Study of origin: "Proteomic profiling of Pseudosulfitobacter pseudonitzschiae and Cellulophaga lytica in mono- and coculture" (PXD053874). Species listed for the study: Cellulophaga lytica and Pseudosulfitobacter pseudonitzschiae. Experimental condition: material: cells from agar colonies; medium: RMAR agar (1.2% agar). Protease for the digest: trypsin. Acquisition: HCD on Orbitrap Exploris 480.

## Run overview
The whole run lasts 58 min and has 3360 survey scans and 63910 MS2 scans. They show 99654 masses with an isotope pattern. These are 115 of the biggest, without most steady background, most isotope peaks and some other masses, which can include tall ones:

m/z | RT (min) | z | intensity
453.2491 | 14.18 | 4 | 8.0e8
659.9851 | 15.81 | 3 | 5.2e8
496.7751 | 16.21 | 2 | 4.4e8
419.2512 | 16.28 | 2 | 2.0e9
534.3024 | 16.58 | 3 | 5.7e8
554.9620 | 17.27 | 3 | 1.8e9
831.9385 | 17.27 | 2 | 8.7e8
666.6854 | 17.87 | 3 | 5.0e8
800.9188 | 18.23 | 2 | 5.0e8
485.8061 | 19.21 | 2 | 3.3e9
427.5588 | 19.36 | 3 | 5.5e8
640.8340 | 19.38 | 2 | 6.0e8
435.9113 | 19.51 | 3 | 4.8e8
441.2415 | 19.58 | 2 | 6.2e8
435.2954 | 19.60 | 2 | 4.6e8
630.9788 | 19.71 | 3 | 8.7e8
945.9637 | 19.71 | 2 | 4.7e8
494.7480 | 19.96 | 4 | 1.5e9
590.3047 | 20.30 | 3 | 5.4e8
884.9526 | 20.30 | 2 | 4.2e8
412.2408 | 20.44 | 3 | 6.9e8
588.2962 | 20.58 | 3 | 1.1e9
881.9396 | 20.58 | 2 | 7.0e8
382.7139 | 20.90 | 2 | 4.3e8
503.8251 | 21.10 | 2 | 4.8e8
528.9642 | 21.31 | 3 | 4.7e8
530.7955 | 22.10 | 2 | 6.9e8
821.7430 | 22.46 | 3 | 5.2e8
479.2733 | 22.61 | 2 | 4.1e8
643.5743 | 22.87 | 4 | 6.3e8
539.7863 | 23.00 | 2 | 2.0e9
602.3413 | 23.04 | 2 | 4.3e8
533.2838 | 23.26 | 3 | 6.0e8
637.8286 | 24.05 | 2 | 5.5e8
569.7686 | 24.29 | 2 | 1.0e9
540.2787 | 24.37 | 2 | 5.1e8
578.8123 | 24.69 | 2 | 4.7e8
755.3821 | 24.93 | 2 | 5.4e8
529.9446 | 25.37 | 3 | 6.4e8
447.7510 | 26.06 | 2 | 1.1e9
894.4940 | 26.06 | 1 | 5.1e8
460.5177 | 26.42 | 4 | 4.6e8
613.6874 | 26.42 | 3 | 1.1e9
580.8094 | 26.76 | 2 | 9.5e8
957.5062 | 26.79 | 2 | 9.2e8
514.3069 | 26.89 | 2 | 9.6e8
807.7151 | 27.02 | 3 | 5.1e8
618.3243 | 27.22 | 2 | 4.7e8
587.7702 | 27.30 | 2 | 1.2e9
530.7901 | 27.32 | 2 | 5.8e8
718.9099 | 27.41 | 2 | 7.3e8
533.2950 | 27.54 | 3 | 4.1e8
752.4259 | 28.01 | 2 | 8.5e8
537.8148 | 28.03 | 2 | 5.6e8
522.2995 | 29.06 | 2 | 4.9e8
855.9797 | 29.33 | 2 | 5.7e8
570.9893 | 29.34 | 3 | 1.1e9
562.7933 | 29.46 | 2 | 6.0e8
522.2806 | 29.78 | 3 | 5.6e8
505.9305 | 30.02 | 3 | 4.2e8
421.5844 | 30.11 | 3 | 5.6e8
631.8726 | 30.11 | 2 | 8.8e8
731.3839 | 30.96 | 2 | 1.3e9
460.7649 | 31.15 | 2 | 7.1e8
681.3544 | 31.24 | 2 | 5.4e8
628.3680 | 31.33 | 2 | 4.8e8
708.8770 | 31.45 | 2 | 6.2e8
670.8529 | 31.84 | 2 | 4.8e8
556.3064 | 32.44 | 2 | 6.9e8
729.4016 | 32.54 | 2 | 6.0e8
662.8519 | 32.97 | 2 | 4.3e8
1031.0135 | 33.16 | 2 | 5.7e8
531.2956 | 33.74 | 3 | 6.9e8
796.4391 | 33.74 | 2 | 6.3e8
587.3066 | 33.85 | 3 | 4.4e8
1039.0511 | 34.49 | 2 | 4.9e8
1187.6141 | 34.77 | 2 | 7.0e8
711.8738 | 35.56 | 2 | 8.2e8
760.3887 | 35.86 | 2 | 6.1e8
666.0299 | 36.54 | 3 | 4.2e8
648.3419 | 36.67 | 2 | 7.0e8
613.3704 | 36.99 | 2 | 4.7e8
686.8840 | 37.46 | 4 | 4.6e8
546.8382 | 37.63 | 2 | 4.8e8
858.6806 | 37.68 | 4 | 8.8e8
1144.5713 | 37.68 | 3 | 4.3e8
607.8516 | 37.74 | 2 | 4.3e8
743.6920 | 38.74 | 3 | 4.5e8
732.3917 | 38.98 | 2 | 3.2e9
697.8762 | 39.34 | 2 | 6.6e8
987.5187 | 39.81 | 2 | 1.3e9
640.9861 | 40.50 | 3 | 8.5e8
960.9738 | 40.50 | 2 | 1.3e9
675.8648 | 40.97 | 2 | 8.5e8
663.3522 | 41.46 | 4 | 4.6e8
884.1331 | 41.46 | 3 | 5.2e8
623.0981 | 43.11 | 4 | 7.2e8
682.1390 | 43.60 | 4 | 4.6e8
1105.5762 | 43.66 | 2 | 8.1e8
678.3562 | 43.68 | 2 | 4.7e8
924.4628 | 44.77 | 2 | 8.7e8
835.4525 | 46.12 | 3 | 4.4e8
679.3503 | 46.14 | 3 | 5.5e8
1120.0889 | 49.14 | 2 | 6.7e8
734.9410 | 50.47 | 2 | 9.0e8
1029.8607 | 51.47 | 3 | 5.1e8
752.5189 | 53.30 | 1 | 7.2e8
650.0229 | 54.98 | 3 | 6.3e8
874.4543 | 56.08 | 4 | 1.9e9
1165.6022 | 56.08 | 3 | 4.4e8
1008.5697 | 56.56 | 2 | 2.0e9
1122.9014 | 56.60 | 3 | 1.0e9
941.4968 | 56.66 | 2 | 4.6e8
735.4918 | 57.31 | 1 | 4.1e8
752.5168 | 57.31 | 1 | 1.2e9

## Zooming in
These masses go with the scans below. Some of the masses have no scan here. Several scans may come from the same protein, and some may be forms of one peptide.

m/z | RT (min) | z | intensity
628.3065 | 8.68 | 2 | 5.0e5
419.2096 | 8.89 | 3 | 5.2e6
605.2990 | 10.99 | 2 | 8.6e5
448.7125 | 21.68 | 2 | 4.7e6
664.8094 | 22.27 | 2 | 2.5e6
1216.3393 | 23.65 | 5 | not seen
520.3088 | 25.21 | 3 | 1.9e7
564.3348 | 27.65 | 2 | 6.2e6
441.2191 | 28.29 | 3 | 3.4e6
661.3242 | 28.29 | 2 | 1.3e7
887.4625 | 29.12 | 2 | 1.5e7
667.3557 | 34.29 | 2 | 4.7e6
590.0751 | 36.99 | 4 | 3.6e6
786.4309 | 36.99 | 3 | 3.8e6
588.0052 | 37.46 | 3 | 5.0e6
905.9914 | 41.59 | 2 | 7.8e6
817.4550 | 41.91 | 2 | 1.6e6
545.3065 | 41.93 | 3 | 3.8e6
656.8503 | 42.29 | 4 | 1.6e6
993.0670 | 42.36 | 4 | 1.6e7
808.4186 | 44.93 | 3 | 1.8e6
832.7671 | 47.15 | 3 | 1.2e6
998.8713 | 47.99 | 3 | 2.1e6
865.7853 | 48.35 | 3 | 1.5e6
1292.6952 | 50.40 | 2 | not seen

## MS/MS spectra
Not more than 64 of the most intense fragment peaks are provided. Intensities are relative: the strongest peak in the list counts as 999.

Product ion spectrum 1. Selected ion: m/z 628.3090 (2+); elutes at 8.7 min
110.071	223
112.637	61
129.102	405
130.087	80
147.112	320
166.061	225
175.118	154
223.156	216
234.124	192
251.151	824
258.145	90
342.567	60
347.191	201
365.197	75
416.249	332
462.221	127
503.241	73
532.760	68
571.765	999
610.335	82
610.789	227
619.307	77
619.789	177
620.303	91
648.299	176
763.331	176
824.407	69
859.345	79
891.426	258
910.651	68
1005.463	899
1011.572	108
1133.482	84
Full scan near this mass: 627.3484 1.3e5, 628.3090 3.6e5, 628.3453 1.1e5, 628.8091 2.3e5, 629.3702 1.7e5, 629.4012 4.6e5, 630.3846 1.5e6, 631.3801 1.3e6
Candidate: LHNKDWDAEK
ID confidence: firm, 99%
Protein: 6-carboxy-5,6,7,8-tetrahydropterin synthase (Celly_0512, F0RA18)
Fragment ions:
ion	m/z
immonium H	110.07
y1-H2O	129.10
y1-NH3	130.09
y1	147.11
a2	223.16
b2	251.15
y2-H2O	258.15
y3	347.19
b3	365.20
y4	462.22
y8++	503.24
y9++	571.77
precursor-H2O++	619.31
precursor-NH3++	619.79
y5	648.30
y6	763.33
y7	891.43
y8	1005.46

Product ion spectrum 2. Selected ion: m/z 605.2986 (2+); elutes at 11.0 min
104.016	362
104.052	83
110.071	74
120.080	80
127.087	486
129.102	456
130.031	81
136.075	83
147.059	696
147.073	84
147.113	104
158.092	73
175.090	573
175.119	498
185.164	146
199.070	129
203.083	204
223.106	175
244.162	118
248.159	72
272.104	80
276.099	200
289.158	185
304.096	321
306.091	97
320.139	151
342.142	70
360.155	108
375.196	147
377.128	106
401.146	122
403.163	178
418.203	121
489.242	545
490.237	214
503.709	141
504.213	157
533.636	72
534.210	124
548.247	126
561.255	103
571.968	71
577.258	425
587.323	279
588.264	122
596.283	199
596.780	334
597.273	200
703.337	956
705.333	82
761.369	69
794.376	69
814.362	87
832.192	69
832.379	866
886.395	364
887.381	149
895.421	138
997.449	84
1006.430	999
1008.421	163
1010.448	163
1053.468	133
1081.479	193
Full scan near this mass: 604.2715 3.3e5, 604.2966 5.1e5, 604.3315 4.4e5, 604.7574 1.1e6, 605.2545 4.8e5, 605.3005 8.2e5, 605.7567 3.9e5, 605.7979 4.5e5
Candidate: KADTSSIMNSR
ID confidence: good, 90%
Protein: Phytoene synthase (Celly_0459, F0R9H2)
Fragment ions:
ion	m/z
immonium M	104.05
y1-NH3	158.09
y1	175.12
precursor-H2O++	596.28
precursor-NH3++	596.78
y7	794.38
y8	895.42
y9	1010.45
y10	1081.48

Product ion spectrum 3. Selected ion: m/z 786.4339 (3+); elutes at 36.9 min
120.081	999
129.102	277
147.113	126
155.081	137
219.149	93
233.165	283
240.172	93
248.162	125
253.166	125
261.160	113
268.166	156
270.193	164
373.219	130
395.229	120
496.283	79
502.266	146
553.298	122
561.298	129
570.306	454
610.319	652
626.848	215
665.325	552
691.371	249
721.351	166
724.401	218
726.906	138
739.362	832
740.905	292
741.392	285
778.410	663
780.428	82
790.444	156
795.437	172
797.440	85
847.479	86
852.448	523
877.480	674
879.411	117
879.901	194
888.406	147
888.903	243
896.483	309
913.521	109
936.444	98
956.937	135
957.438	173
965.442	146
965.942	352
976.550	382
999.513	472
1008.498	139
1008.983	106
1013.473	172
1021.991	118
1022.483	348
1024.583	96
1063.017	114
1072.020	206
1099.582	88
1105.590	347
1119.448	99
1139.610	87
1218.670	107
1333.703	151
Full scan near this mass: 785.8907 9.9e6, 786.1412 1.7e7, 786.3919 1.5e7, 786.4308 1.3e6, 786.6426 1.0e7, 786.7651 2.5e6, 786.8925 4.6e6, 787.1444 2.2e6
Candidate: LRPEIDATKDLEVVLYETPR
ID confidence: firm, 99%
Protein: 6-carboxy-5,6,7,8-tetrahydropterin synthase (Celly_0512, F0RA18)
Fragment ions:
ion	m/z
b2-NH3	253.17
b2	270.19
y3	373.22
b4	496.28
y4	502.27
y9++	553.30
b10-H2O++	561.30
b10++	570.31
b11++	626.85
y5	665.33
b12++	691.37
b6	724.40
b13++	740.91
y6	778.41
precursor-H2O+++	780.43
b14++	790.44
b7	795.44
y7	877.48
b8	896.48
y8	976.55
b9	1024.58
y9	1105.59
b10	1139.61
y10	1218.67
y11	1333.70
Probably mixed in: EGGFQHNSDFKEQVTAPGLVFIEGGTFTK, 4+, precursor 785.89. Ions: y1 147.11, y2 248.16, y3 395.23, y6 610.32, y7 739.36, y8 852.45, y9 999.51, b10 1119.45

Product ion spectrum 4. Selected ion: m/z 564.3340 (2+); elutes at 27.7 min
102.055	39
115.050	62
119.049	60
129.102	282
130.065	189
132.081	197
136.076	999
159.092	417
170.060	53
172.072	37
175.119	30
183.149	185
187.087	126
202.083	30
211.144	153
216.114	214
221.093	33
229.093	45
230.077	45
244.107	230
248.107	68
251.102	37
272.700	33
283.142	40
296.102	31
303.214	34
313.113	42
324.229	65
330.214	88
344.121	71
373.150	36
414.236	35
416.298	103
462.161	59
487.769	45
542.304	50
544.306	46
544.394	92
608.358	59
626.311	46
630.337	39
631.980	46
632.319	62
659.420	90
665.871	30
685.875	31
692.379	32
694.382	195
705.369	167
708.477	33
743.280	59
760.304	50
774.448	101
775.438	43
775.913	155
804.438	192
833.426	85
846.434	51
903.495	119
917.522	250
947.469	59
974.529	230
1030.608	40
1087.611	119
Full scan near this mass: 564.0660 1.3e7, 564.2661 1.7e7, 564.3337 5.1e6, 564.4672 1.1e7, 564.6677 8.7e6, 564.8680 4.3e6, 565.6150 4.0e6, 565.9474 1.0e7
Candidate: PIIVYNVPGR
ID confidence: good, 90%
Fragment ions:
ion	m/z
immonium Y	136.08
y1	175.12
a2	183.15
b2	211.14
b3	324.23
y5	542.30
y6	705.37
y7	804.44
y8	917.52
y9	1030.61

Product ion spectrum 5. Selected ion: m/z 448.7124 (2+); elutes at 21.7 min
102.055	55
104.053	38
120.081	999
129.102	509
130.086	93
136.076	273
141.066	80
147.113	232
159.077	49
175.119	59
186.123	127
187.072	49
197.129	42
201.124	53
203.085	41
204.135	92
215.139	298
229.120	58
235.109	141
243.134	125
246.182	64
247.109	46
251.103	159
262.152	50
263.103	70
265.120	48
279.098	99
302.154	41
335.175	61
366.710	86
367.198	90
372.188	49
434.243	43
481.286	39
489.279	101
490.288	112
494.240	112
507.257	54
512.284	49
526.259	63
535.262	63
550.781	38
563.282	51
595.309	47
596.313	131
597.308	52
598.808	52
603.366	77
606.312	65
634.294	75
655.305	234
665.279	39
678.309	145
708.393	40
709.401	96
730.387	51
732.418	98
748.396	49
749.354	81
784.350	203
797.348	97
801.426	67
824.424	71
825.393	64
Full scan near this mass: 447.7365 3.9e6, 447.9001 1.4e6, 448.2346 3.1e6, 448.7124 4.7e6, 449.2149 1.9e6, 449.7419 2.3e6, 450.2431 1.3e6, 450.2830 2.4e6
Candidate: unidentified

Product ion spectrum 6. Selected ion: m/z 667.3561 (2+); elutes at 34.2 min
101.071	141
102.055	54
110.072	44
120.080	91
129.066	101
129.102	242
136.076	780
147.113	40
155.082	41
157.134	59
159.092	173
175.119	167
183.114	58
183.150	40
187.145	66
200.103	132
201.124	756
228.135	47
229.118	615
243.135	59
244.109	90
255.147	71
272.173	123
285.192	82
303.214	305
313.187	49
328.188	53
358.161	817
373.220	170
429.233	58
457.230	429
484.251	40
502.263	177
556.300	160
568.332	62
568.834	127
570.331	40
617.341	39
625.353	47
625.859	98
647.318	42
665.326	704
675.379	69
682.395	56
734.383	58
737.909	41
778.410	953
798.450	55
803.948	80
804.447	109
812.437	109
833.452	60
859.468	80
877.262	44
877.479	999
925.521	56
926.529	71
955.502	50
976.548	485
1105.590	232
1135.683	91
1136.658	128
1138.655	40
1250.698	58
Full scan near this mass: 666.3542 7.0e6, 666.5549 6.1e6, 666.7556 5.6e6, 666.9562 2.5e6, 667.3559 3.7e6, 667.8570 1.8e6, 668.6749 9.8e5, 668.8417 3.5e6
Relative to scan 3, the neutral mass is about 1023.58 Da lighter. The peaks in common include scan 3's y3, y4, y5, y6, y7, y8 and y9.
Candidate: DLEVVLYETPR
ID confidence: firm, 99%
Protein: 6-carboxy-5,6,7,8-tetrahydropterin synthase (Celly_0512, F0RA18)
Fragment ions:
ion	m/z
immonium E	102.06
immonium Y	136.08
y1	175.12
a2	201.12
b2	229.12
int LE	243.14
y2-NH3	255.15
y2	272.17
int EVV	328.19
b3	358.16
y3	373.22
a4	429.23
b4	457.23
y4-H2O	484.25
y4	502.26
b5	556.30
y5-H2O	647.32
y5	665.33
y6	778.41
y7-H2O	859.47
y7	877.48
y8	976.55
y9	1105.59

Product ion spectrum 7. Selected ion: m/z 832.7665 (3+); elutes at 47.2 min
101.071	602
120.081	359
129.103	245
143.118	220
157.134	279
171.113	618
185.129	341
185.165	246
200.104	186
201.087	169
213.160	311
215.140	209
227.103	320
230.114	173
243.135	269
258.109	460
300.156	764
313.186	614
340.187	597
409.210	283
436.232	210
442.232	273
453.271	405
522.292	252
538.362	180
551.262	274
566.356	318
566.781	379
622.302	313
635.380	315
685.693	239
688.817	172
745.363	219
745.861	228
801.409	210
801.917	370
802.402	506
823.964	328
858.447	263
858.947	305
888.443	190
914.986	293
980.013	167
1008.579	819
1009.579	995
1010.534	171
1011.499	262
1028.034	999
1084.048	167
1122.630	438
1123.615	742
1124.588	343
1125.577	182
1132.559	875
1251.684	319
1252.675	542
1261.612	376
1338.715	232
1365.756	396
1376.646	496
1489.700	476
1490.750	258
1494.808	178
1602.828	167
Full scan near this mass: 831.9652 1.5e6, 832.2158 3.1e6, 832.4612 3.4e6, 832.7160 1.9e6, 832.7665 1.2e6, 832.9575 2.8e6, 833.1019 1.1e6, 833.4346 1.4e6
Candidate: LAQEPELLLLDEPFSHIDNFR
ID confidence: firm, 99%
Protein: Fe(3+)-transporting ATPase (Celly_1178, F0RG40)
Fragment ions:
ion	m/z
immonium Q	101.07
immonium F	120.08
a2	157.13
b2	185.13
b3	313.19
int PEL	340.19
y3	436.23
b4	442.23
int PELL	453.27
y4	551.26
int PELLL	566.36
y9++	566.78
y10-H2O++	622.30
y11++	688.82
y12++	745.36
y12++ M+1	745.86
y6	801.41
y13++	801.92
y14++	858.45
y14++ M+1	858.95
y7	888.44
y15++	914.99
y17++	1028.03
y18-NH3++	1084.05
y9	1132.56
y10	1261.61
y11	1376.65
y12	1489.70
y13	1602.83

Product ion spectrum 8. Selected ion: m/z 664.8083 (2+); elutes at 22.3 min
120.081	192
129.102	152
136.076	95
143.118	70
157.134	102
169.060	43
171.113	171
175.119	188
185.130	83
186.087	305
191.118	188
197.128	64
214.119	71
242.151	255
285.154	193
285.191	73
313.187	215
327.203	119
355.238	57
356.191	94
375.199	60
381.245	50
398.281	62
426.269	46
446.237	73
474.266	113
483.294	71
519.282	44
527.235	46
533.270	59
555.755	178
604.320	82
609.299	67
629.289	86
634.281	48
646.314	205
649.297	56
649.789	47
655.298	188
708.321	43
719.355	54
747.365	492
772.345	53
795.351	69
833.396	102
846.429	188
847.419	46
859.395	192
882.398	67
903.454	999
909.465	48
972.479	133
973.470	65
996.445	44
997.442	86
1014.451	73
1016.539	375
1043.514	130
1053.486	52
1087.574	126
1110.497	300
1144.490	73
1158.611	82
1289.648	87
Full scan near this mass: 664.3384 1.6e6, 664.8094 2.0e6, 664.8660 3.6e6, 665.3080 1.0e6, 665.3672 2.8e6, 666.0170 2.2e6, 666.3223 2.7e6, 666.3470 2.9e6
Candidate: ALFDSSSVNC[+71.0371]SK
ID confidence: good, 90%
Protein: Phytoene synthase (Celly_0459, F0R9H2)
Fragment ions:
ion	m/z
immonium F	120.08
y1-H2O	129.10
a2	157.13
b2	185.13
y11++	629.29
b7	708.32
y7	795.35
y8	882.40
y9	997.44
y10	1144.49
Probably mixed in: VAAALGVTGDAVER, 2+, precursor 664.86. Ions: b2 171.11, y1 175.12, b3 242.15, b4 313.19, b5 426.27, y4 474.27, b6 483.29, y6 646.31, y7 747.37, y8 846.43, y9 903.45, y10 1016.54, y11 1087.57, y12 1158.61

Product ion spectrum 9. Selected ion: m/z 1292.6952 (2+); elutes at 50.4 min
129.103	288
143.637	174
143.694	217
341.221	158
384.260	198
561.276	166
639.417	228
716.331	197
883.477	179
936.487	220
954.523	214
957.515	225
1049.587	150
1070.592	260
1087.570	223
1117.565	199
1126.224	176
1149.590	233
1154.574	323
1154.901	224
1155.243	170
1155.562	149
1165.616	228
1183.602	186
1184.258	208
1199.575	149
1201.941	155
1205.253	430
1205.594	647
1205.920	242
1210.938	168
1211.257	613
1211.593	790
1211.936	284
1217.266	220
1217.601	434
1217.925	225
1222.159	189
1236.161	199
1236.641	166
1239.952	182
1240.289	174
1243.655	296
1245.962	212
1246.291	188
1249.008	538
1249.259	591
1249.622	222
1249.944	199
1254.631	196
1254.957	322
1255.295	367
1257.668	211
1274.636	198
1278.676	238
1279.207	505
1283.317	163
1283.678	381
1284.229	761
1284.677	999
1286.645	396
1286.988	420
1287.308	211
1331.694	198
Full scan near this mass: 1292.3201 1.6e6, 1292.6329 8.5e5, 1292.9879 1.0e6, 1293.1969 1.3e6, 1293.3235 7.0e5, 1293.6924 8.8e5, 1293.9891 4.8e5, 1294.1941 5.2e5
Candidate: no reliable match

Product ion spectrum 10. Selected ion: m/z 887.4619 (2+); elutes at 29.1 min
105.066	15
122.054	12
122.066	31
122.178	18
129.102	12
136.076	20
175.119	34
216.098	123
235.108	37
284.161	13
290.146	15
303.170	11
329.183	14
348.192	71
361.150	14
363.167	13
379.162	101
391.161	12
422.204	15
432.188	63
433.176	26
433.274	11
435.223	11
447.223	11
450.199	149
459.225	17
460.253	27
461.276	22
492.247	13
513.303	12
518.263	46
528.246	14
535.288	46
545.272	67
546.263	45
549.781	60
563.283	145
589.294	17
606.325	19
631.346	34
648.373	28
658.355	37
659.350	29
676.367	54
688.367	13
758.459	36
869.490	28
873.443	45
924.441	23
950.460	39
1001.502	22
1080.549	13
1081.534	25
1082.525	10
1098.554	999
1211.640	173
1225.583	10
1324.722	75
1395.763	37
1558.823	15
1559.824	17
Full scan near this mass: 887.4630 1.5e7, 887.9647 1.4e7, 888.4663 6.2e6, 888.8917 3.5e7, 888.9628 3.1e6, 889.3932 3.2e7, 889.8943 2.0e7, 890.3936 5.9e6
Candidate: LSVDPDTRDVLPYQVG
ID confidence: tentative, 40%
Protein: DUF2083 domain-containing protein (JQX14_05720, A0A9Q2NRR0, Pseudosulfitobacter pseudonitzschiae), if the peptide is right
Fragment ions:
ion	m/z
immonium Y	136.08
y3	303.17
y5-NH3	546.26
b10++	549.78
y5	563.28
b11++	606.33
y6-NH3	659.35
y6	676.37
y8-NH3	873.44
b10-H2O	1080.55
b10-NH3	1081.53
b10	1098.55
b11	1211.64

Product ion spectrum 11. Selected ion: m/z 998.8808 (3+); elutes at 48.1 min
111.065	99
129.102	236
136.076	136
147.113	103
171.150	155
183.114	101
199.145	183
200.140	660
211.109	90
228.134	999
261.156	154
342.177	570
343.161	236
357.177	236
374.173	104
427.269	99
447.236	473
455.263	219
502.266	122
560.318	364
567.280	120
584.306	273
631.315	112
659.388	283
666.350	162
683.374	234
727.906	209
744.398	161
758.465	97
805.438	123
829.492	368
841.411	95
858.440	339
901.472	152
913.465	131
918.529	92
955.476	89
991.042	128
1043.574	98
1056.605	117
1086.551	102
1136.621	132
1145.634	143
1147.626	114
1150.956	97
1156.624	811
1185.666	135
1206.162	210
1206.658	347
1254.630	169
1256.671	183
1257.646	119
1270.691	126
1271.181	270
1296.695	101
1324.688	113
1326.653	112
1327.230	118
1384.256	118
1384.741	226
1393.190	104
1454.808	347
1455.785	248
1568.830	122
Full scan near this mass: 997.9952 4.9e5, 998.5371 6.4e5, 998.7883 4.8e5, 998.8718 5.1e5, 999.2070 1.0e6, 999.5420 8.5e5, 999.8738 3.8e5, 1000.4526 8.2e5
Candidate: NLNIEVPEFKELNPTAENIAVVIWNK
ID confidence: good, 90%
Protein: 6-carboxy-5,6,7,8-tetrahydropterin synthase (Celly_0512, F0RA18)
Fragment ions:
ion	m/z
y1-H2O	129.10
y1	147.11
int VV-CO	171.15
int VV	199.15
a2	200.14
b2-NH3	211.11
b2	228.13
y2	261.16
b3	342.18
int NIE	357.18
int PEF	374.17
a4	427.27
y3	447.24
b4	455.26
int PEFK	502.27
y4	560.32
b5-NH3	567.28
b5	584.31
y5	659.39
b6-NH3	666.35
b6	683.37
y13++	727.91
int PEFKEL	744.40
y6	758.47
y7	829.49
y18++	1043.57
y20-H2O++	1147.63
y20++	1156.62
y10	1185.67
y21++	1206.16
y21++ M+1	1206.66
y22++	1270.69
y23++	1327.23
y24++	1384.26
y13	1454.81
y14	1568.83

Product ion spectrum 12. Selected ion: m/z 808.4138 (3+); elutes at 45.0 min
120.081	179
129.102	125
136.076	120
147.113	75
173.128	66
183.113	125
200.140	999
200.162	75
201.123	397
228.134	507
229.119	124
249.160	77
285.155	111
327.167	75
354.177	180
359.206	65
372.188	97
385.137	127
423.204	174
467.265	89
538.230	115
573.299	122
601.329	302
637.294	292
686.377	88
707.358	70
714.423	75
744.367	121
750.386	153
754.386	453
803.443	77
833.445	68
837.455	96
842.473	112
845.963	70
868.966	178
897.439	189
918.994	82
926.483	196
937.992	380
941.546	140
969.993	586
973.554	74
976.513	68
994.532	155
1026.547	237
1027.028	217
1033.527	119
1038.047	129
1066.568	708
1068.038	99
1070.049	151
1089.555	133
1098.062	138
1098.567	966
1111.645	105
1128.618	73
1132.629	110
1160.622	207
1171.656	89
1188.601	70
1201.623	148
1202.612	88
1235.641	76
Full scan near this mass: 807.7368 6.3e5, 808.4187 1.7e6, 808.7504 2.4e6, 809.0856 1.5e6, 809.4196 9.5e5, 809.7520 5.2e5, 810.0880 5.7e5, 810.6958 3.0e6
Candidate: DIENDFSEAYKGIVQLPLESR
ID confidence: good, 90%
Protein: Phytoene synthase (Celly_0459, F0R9H2)
Fragment ions:
ion	m/z
immonium F	120.08
immonium Y	136.08
a2	201.12
b2	229.12
y5	601.33
y6	714.42
y7	842.47
y16++	918.99
y8	941.55
y17++	976.51
y18++	1033.53
y19-NH3++	1089.56
y19++	1098.06
y10	1111.65
Probably mixed in: NLGSISDMTRLPGALFIVDTM[Oxidation]R, 3+, precursor 808.42. Ions: b2 228.13, b3 285.16, b4 372.19, y3 423.20, y4 538.23, y5 637.29, y6 750.39, b11 1188.60, y11 1235.64

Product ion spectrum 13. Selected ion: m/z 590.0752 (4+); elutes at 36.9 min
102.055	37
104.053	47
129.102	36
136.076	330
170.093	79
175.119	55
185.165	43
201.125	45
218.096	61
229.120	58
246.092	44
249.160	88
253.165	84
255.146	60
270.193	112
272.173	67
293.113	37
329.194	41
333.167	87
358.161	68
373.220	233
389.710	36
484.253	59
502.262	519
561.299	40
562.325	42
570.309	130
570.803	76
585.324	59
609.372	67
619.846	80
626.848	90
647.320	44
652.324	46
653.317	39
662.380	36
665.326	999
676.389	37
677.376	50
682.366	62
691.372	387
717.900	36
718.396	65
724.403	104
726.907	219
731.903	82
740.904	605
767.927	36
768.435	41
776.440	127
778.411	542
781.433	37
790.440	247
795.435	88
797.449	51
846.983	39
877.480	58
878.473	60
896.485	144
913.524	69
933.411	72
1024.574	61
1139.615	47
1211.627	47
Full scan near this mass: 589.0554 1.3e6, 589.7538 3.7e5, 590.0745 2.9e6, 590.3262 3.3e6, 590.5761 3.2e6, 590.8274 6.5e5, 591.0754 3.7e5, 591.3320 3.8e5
The same neutral mass as scan 3, at another charge and at about the same time. Shared peaks include that scan's b12++, b13++, b14++, y3, y4, y5, y6 and y7.
Candidate: LRPEIDATKDLEVVLYETPR
ID confidence: firm, 99%
Protein: 6-carboxy-5,6,7,8-tetrahydropterin synthase (Celly_0512, F0RA18)
Fragment ions:
ion	m/z
immonium E	102.06
immonium Y	136.08
y1	175.12
int ID-CO	201.13
int ID	229.12
b2-NH3	253.17
y2-NH3	255.15
b2	270.19
y2	272.17
int YE	293.11
y5++	333.17
int EID	358.16
y3	373.22
y6++	389.71
y4-H2O	484.25
y4	502.26
b10-H2O++	561.30
b10++	570.31
b5	609.37
b11++	626.85
y5-H2O	647.32
y5	665.33
b12-H2O++	682.37
b12++	691.37
b6	724.40
b13-H2O++	731.90
b13++	740.90
y6	778.41
b14-H2O++	781.43
b14++	790.44
b7	795.44
b15++	846.98
y7	877.48
b8-H2O	878.47
b8	896.49
b9	1024.57
b10	1139.62

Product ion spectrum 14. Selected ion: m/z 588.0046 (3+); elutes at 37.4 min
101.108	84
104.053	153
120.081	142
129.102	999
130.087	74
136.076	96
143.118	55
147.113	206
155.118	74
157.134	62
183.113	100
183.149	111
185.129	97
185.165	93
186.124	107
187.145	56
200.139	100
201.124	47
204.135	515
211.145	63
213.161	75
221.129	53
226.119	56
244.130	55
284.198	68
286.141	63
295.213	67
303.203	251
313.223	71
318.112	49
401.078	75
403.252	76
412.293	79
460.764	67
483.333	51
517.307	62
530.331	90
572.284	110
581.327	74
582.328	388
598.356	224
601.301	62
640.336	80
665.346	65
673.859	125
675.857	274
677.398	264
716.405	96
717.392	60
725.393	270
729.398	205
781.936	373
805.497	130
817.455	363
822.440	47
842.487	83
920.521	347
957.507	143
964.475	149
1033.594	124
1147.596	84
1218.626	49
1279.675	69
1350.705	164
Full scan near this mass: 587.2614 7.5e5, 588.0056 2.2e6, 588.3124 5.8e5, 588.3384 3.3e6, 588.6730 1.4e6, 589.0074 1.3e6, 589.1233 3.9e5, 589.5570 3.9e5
Candidate: KALVADMLDKFNIVGK
ID confidence: firm, 99%
Protein: Phosphonate-transporting ATPase (Celly_1164, F0RG26)
Fragment ions:
ion	m/z
a1	101.11
immonium M	104.05
immonium F	120.08
y1-H2O	129.10
y1-NH3	130.09
y1	147.11
int AL-CO	157.13
b2-NH3	183.11
int AL	185.13
int LV-CO	185.17
y2-H2O	186.12
b2	200.14
y2	204.14
int LV	213.16
int DK	244.13
int ALV	284.20
int VAD	286.14
b3-H2O	295.21
y3	303.20
b3	313.22
int ADM	318.11
y7++	403.25
b4	412.29
y8++	460.76
b5	483.33
y9++	517.31
y5	530.33
b6-NH3	581.33
precursor-NH3+++	582.33
b6	598.36
y11++	640.34
b12-NH3++	665.35
b12++	673.86
y12++	675.86
y6	677.40
y13++	725.39
b7	729.40
y14++	781.94
y7	805.50
y15++	817.46
b8	842.49
y8	920.52
b9	957.51
y11	1279.68
y12	1350.71

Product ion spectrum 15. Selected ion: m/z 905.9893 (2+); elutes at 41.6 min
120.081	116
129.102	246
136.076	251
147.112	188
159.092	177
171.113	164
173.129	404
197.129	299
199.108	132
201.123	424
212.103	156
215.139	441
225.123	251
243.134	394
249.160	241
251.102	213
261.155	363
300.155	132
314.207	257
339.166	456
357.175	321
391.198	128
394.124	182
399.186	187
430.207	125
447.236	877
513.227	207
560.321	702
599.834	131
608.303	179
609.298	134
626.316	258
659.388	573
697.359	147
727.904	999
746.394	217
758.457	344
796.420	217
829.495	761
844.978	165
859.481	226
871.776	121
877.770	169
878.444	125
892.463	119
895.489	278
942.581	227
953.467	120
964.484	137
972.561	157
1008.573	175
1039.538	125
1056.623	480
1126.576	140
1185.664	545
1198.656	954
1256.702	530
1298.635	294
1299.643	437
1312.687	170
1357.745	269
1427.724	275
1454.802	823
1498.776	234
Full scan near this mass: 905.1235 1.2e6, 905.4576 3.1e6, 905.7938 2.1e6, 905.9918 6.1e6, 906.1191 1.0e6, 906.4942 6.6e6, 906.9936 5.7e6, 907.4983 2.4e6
Against scan 11, the neutral mass is about 1183.66 Da lighter. Shared peaks include that scan's y3, y4, y5, y6, y7, y10, y13 and y13++.
Candidate: ELNPTAENIAVVIWNK
ID confidence: firm, 99%
Protein: 6-carboxy-5,6,7,8-tetrahydropterin synthase (Celly_0512, F0RA18)
Fragment ions:
ion	m/z
y1-H2O	129.10
y1	147.11
immonium W	159.09
int AV	171.11
int PT	199.11
int NP	212.10
a2	215.14
b2-H2O	225.12
b2	243.13
y2	261.16
b3-H2O	339.17
b3	357.18
int PTAE	399.19
y3-NH3	430.21
y3	447.24
int PTAEN	513.23
y4	560.32
b6-H2O	608.30
b6	626.32
y5	659.39
y13++	727.90
y6	758.46
y7	829.50
y8	942.58
y9	1056.62
y10	1185.66
y11	1256.70
y12	1357.75
y13	1454.80

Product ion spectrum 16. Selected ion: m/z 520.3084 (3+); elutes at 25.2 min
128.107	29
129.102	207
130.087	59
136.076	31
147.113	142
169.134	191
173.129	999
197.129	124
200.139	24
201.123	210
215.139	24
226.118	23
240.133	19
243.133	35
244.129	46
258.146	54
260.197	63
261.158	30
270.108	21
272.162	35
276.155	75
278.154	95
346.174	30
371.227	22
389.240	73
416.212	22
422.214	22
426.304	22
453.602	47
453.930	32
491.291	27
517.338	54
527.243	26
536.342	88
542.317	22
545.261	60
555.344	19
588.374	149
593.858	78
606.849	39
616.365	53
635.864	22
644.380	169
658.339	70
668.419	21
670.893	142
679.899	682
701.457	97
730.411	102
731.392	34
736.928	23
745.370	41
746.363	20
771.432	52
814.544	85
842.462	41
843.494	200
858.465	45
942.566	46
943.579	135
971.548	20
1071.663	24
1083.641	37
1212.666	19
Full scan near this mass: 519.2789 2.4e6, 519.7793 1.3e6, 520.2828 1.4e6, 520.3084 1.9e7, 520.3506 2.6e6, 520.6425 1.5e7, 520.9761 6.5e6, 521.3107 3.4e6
Candidate: unknown

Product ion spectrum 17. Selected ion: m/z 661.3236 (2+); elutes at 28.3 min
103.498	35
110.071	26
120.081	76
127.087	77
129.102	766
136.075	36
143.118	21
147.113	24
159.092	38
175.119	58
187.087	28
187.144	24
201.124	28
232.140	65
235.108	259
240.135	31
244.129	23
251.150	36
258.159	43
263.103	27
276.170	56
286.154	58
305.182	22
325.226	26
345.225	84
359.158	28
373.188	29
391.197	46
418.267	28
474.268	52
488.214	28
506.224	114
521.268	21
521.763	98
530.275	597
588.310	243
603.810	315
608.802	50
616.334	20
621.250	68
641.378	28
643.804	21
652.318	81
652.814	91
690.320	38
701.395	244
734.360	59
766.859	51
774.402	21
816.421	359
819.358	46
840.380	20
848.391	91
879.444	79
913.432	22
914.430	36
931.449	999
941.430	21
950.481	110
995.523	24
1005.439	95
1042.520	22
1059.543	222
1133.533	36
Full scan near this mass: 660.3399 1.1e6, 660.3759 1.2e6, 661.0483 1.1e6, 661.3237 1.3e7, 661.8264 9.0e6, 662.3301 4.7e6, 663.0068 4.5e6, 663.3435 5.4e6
Candidate: DFKDDINELGR
ID confidence: firm, 99%
Protein: Phytoene synthase (Celly_0459, F0R9H2)
Fragment ions:
ion	m/z
immonium F	120.08
y1	175.12
y2	232.14
a2	235.11
int KD	244.13
b2	263.10
int FK	276.17
y3	345.23
b6-NH3++	359.16
b3-H2O	373.19
b3	391.20
y4	474.27
b4-H2O	488.21
b4	506.22
y9-H2O++	521.27
y9-NH3++	521.76
y9++	530.28
y5	588.31
y10++	603.81
b5	621.25
precursor-H2O++	652.32
precursor-NH3++	652.81
y6	701.40
y7	816.42
y8-H2O	913.43
y8-NH3	914.43
y8	931.45
y9-NH3	1042.52
y9	1059.54
Probably mixed in: VWYNGNLKWEANNSER, 3+, precursor 660.66. Ions: b2 286.15, y6 690.32, y7 819.36, y8 1005.44, y9 1133.53

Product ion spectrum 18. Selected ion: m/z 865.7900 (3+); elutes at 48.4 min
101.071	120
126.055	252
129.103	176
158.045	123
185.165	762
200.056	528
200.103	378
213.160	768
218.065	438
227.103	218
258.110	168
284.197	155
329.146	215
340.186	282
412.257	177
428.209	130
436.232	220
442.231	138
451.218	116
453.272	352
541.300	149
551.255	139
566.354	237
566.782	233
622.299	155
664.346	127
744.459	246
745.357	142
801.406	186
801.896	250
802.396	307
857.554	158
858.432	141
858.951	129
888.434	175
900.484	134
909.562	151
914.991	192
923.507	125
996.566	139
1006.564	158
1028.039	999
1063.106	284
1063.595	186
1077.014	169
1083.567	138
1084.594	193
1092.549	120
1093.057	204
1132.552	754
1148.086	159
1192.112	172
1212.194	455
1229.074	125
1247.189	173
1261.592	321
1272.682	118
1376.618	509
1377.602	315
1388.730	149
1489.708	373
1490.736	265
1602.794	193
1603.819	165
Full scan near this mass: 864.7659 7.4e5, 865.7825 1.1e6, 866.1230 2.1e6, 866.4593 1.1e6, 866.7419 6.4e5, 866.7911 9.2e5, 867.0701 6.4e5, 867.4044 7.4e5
Against scan 7, the neutral mass is about 99.07 Da heavier. The peaks in common include that scan's y10, y11, y12, y12++, y13, y14++, y15++ and y17++. Moved by the same mass: that scan's b2 to 284.20 (b3 here), b3 to 412.26 (b4 here), b4 to 541.30 (b5 here).
Candidate: VLAQEPELLLLDEPFSHIDNFR
ID confidence: firm, 99%
Protein: Fe(3+)-transporting ATPase (Celly_1178, F0RG40)
Fragment ions:
ion	m/z
immonium Q	101.07
a2	185.17
int AQ	200.10
b2	213.16
int EP	227.10
int QE	258.11
b3	284.20
int AQE	329.15
int PEL	340.19
b4	412.26
y3	436.23
int LAQE	442.23
int PELL	453.27
b5	541.30
y4	551.26
int PELLL	566.35
y9++	566.78
y10-H2O++	622.30
y5	664.35
y12++	745.36
y6	801.41
y13++	801.90
y13++ M+1	802.40
y14++	858.43
y7	888.43
y15++	914.99
y17++	1028.04
y18-H2O++	1083.57
y18++	1092.55
y18++ M+1	1093.06
y9	1132.55
y19-NH3++	1148.09
y20++	1192.11
y10	1261.59
y11	1376.62
y12	1489.71
y13	1602.79

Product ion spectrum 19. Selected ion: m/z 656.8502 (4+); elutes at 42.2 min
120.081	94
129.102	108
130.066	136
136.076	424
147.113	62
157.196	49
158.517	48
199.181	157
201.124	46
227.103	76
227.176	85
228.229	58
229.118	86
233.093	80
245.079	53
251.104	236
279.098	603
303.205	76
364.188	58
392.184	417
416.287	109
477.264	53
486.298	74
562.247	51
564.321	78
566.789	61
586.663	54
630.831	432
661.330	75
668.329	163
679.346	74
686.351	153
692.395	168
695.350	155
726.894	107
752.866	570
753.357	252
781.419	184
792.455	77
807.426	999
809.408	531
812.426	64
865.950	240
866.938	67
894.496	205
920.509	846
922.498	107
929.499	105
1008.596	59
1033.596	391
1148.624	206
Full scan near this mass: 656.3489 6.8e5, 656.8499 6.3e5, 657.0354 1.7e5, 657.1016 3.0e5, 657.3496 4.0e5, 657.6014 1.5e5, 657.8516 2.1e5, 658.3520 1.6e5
Relative to scan 7, this peptide measures about 128.09 Da heavier. Shifted by that mass, divided by the ion's charge: that scan's y6 to 929.50 (y7 here), y9++ to 630.83 (y10++ here), y11++ to 752.87 (y12++ here), y12++ to 809.41 (y13++ here), y13++ to 865.95 (y14++ here).
Candidate: LAQEPELLLLDEPFSHIDNFRK
ID confidence: firm, 99%
Protein: Fe(3+)-transporting ATPase (Celly_1178, F0RG40)
Fragment ions:
ion	m/z
immonium F	120.08
y1-H2O	129.10
y1	147.11
y10++	630.83
b6	668.33
y11-H2O++	686.35
y11++	695.35
y12++	752.87
b7	781.42
y13++	809.41
y14++	865.95
b8	894.50
y15++	922.50
y7	929.50

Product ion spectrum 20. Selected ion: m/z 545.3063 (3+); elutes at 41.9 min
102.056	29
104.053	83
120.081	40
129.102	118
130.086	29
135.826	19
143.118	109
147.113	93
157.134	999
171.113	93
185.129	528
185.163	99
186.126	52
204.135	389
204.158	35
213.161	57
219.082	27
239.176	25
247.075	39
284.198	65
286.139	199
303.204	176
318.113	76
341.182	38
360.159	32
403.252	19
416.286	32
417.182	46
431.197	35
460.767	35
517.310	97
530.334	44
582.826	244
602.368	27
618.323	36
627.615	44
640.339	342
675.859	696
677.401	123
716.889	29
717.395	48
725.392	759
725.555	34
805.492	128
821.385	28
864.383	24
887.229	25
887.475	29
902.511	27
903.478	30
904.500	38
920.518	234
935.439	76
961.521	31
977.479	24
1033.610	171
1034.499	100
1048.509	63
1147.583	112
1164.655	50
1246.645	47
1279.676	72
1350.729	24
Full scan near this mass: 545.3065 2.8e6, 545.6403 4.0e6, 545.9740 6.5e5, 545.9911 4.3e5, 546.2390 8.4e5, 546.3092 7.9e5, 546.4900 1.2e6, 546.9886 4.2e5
Compared with scan 14, this peptide measures about 128.09 Da lighter. Recurring here: that scan's y8, y8++, y9++, y11, y11++, y12, y12++ and y13++. Moved by the same mass: scan 14's b3 to 185.13 (b2 here), b4 to 284.20 (b3 here).
Candidate: ALVADMLDKFNIVGK
ID confidence: firm, 99%
Protein: Phosphonate-transporting ATPase (Celly_1164, F0RG26)
Fragment ions:
ion	m/z
immonium M	104.05
immonium F	120.08
y1-H2O	129.10
y1-NH3	130.09
int VA-CO	143.12
y1	147.11
a2	157.13
int VA	171.11
b2	185.13
y2-H2O	186.13
y2	204.14
int LV	213.16
int DM-CO	219.08
int DM	247.08
b3	284.20
int VAD	286.14
y3	303.20
int ADM	318.11
int DML	360.16
y7++	403.25
y4	416.29
int VADM	417.18
int ADML	431.20
y8++	460.77
y9++	517.31
y5	530.33
y10++	582.83
y11++	640.34
y12++	675.86
y6	677.40
y13-NH3++	716.89
y13-NH3++ M+1	717.40
y13++	725.39
y7	805.49
y8-H2O	902.51
y8	920.52
y9	1033.61
y10	1164.66
y11	1279.68
y12	1350.73

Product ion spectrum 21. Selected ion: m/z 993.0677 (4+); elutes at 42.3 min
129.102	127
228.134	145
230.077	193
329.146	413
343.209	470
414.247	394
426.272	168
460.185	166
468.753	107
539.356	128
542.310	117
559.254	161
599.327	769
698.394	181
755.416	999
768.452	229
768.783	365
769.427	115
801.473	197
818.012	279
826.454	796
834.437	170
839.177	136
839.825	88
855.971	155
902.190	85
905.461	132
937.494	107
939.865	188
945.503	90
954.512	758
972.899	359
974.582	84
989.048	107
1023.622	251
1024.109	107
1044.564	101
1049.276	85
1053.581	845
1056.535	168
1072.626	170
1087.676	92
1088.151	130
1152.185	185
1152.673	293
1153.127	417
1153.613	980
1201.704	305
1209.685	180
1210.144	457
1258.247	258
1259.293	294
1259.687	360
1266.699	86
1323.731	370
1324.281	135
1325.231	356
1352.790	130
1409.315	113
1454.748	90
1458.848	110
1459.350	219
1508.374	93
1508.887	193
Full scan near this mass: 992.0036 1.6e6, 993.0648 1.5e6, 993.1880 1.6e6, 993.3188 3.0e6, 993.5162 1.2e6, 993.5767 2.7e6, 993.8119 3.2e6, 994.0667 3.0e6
Candidate: unknown

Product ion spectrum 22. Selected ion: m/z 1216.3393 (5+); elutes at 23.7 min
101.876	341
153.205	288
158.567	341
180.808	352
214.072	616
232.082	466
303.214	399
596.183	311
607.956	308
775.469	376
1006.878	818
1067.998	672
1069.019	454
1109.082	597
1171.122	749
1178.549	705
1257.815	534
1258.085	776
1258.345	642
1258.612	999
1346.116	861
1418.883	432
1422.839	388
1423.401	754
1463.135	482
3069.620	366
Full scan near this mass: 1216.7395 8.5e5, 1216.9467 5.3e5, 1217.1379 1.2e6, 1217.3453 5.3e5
Candidate: unidentified

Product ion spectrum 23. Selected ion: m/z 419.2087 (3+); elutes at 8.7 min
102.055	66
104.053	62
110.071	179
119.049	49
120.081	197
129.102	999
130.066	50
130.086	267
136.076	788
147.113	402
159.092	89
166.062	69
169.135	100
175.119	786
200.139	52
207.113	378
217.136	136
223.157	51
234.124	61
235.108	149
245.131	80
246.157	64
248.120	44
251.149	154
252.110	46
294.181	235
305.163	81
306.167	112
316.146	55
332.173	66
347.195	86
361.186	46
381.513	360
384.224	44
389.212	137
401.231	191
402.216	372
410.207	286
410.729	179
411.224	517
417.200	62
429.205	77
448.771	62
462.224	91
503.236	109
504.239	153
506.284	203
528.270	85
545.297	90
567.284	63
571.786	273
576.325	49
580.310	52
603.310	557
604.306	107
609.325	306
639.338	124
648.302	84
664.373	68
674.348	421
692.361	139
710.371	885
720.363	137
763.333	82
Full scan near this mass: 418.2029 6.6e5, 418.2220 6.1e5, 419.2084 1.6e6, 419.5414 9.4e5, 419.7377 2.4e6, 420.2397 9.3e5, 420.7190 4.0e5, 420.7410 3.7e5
Same neutral mass as scan 1, in a different charge state and at about the same time. The peaks in common include scan 1's b2, y1, y3, y4, y5, y6 and y8++.
Candidate: LHNKDWDAEK
ID confidence: good, 90%
Protein: 6-carboxy-5,6,7,8-tetrahydropterin synthase (Celly_0512, F0RA18)
Fragment ions:
ion	m/z
immonium E	102.06
immonium H	110.07
y1-H2O	129.10
y2-NH3++	130.07
y1-NH3	130.09
y1	147.11
immonium W	159.09
a2	223.16
b2	251.15
y5-NH3++	316.15
y3	347.20
y9+++	381.51
y4	462.22
y8++	503.24
y5	648.30
y6	763.33
Probably mixed in: KTSEVFK, 2+, precursor 419.74. Ions: y2 294.18, b5 545.30, y5 609.33, b6 692.36, y6 710.37

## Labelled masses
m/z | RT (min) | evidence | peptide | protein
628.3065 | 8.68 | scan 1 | LHNKDWDAEK | 6-carboxy-5,6,7,8-tetrahydropterin synthase (F0RA18)
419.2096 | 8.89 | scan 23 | LHNKDWDAEK | 6-carboxy-5,6,7,8-tetrahydropterin synthase (F0RA18)
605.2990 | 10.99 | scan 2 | KADTSSIMNSR | Phytoene synthase (F0R9H2)
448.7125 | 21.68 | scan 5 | not assigned | -
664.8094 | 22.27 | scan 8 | ALFDSSSVNC[+71.0371]SK | Phytoene synthase (F0R9H2)
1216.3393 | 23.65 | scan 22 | not assigned | -
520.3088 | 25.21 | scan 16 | not assigned | -
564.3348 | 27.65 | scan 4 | PIIVYNVPGR | -
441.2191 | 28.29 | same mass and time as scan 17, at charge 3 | DFKDDINELGR | Phytoene synthase (F0R9H2)
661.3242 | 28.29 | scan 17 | DFKDDINELGR | Phytoene synthase (F0R9H2)
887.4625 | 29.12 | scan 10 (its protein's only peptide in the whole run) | LSVDPDTRDVLPYQVG (only a guess) | DUF2083 domain-containing protein (A0A9Q2NRR0), if the peptide is right (rests on one peptide)
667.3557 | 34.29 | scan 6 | DLEVVLYETPR | 6-carboxy-5,6,7,8-tetrahydropterin synthase (F0RA18)
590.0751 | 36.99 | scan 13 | LRPEIDATKDLEVVLYETPR | 6-carboxy-5,6,7,8-tetrahydropterin synthase (F0RA18)
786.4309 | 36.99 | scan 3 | LRPEIDATKDLEVVLYETPR | 6-carboxy-5,6,7,8-tetrahydropterin synthase (F0RA18)
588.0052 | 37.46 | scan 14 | KALVADMLDKFNIVGK | Phosphonate-transporting ATPase (F0RG26)
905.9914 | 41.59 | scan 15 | ELNPTAENIAVVIWNK | 6-carboxy-5,6,7,8-tetrahydropterin synthase (F0RA18)
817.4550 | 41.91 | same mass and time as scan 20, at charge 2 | ALVADMLDKFNIVGK | Phosphonate-transporting ATPase (F0RG26)
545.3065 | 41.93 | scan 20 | ALVADMLDKFNIVGK | Phosphonate-transporting ATPase (F0RG26)
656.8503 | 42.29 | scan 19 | LAQEPELLLLDEPFSHIDNFRK | Fe(3+)-transporting ATPase (F0RG40)
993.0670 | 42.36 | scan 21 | not assigned | -
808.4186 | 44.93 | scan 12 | DIENDFSEAYKGIVQLPLESR | Phytoene synthase (F0R9H2)
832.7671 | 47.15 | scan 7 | LAQEPELLLLDEPFSHIDNFR | Fe(3+)-transporting ATPase (F0RG40)
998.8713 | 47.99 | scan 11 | NLNIEVPEFKELNPTAENIAVVIWNK | 6-carboxy-5,6,7,8-tetrahydropterin synthase (F0RA18)
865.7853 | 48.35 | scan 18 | VLAQEPELLLLDEPFSHIDNFR | Fe(3+)-transporting ATPase (F0RG40)
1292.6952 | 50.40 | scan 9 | not assigned | -

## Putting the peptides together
- Scans 1, 3, 6, 11, 13, 15 and 23: 5 peptides of 6-carboxy-5,6,7,8-tetrahydropterin synthase (Celly_0512, F0RA18). These scans cover residues 17-26 and 83-128 of its 135 residues.
- Scans 2, 8, 12 and 17: 4 peptides of Phytoene synthase (Celly_0459, F0R9H2). These scans cover residues 3-14, 173-183, 205-225 and 244-254 of its 278 residues.
- Scans 7, 18 and 19: 3 peptides of Fe(3+)-transporting ATPase (Celly_1178, F0RG40). These scans cover residues 147-169 of its 323 residues.
- Scans 14 and 20: 2 peptides of Phosphonate-transporting ATPase (Celly_1164, F0RG26). These scans cover residues 120-135 of its 220 residues.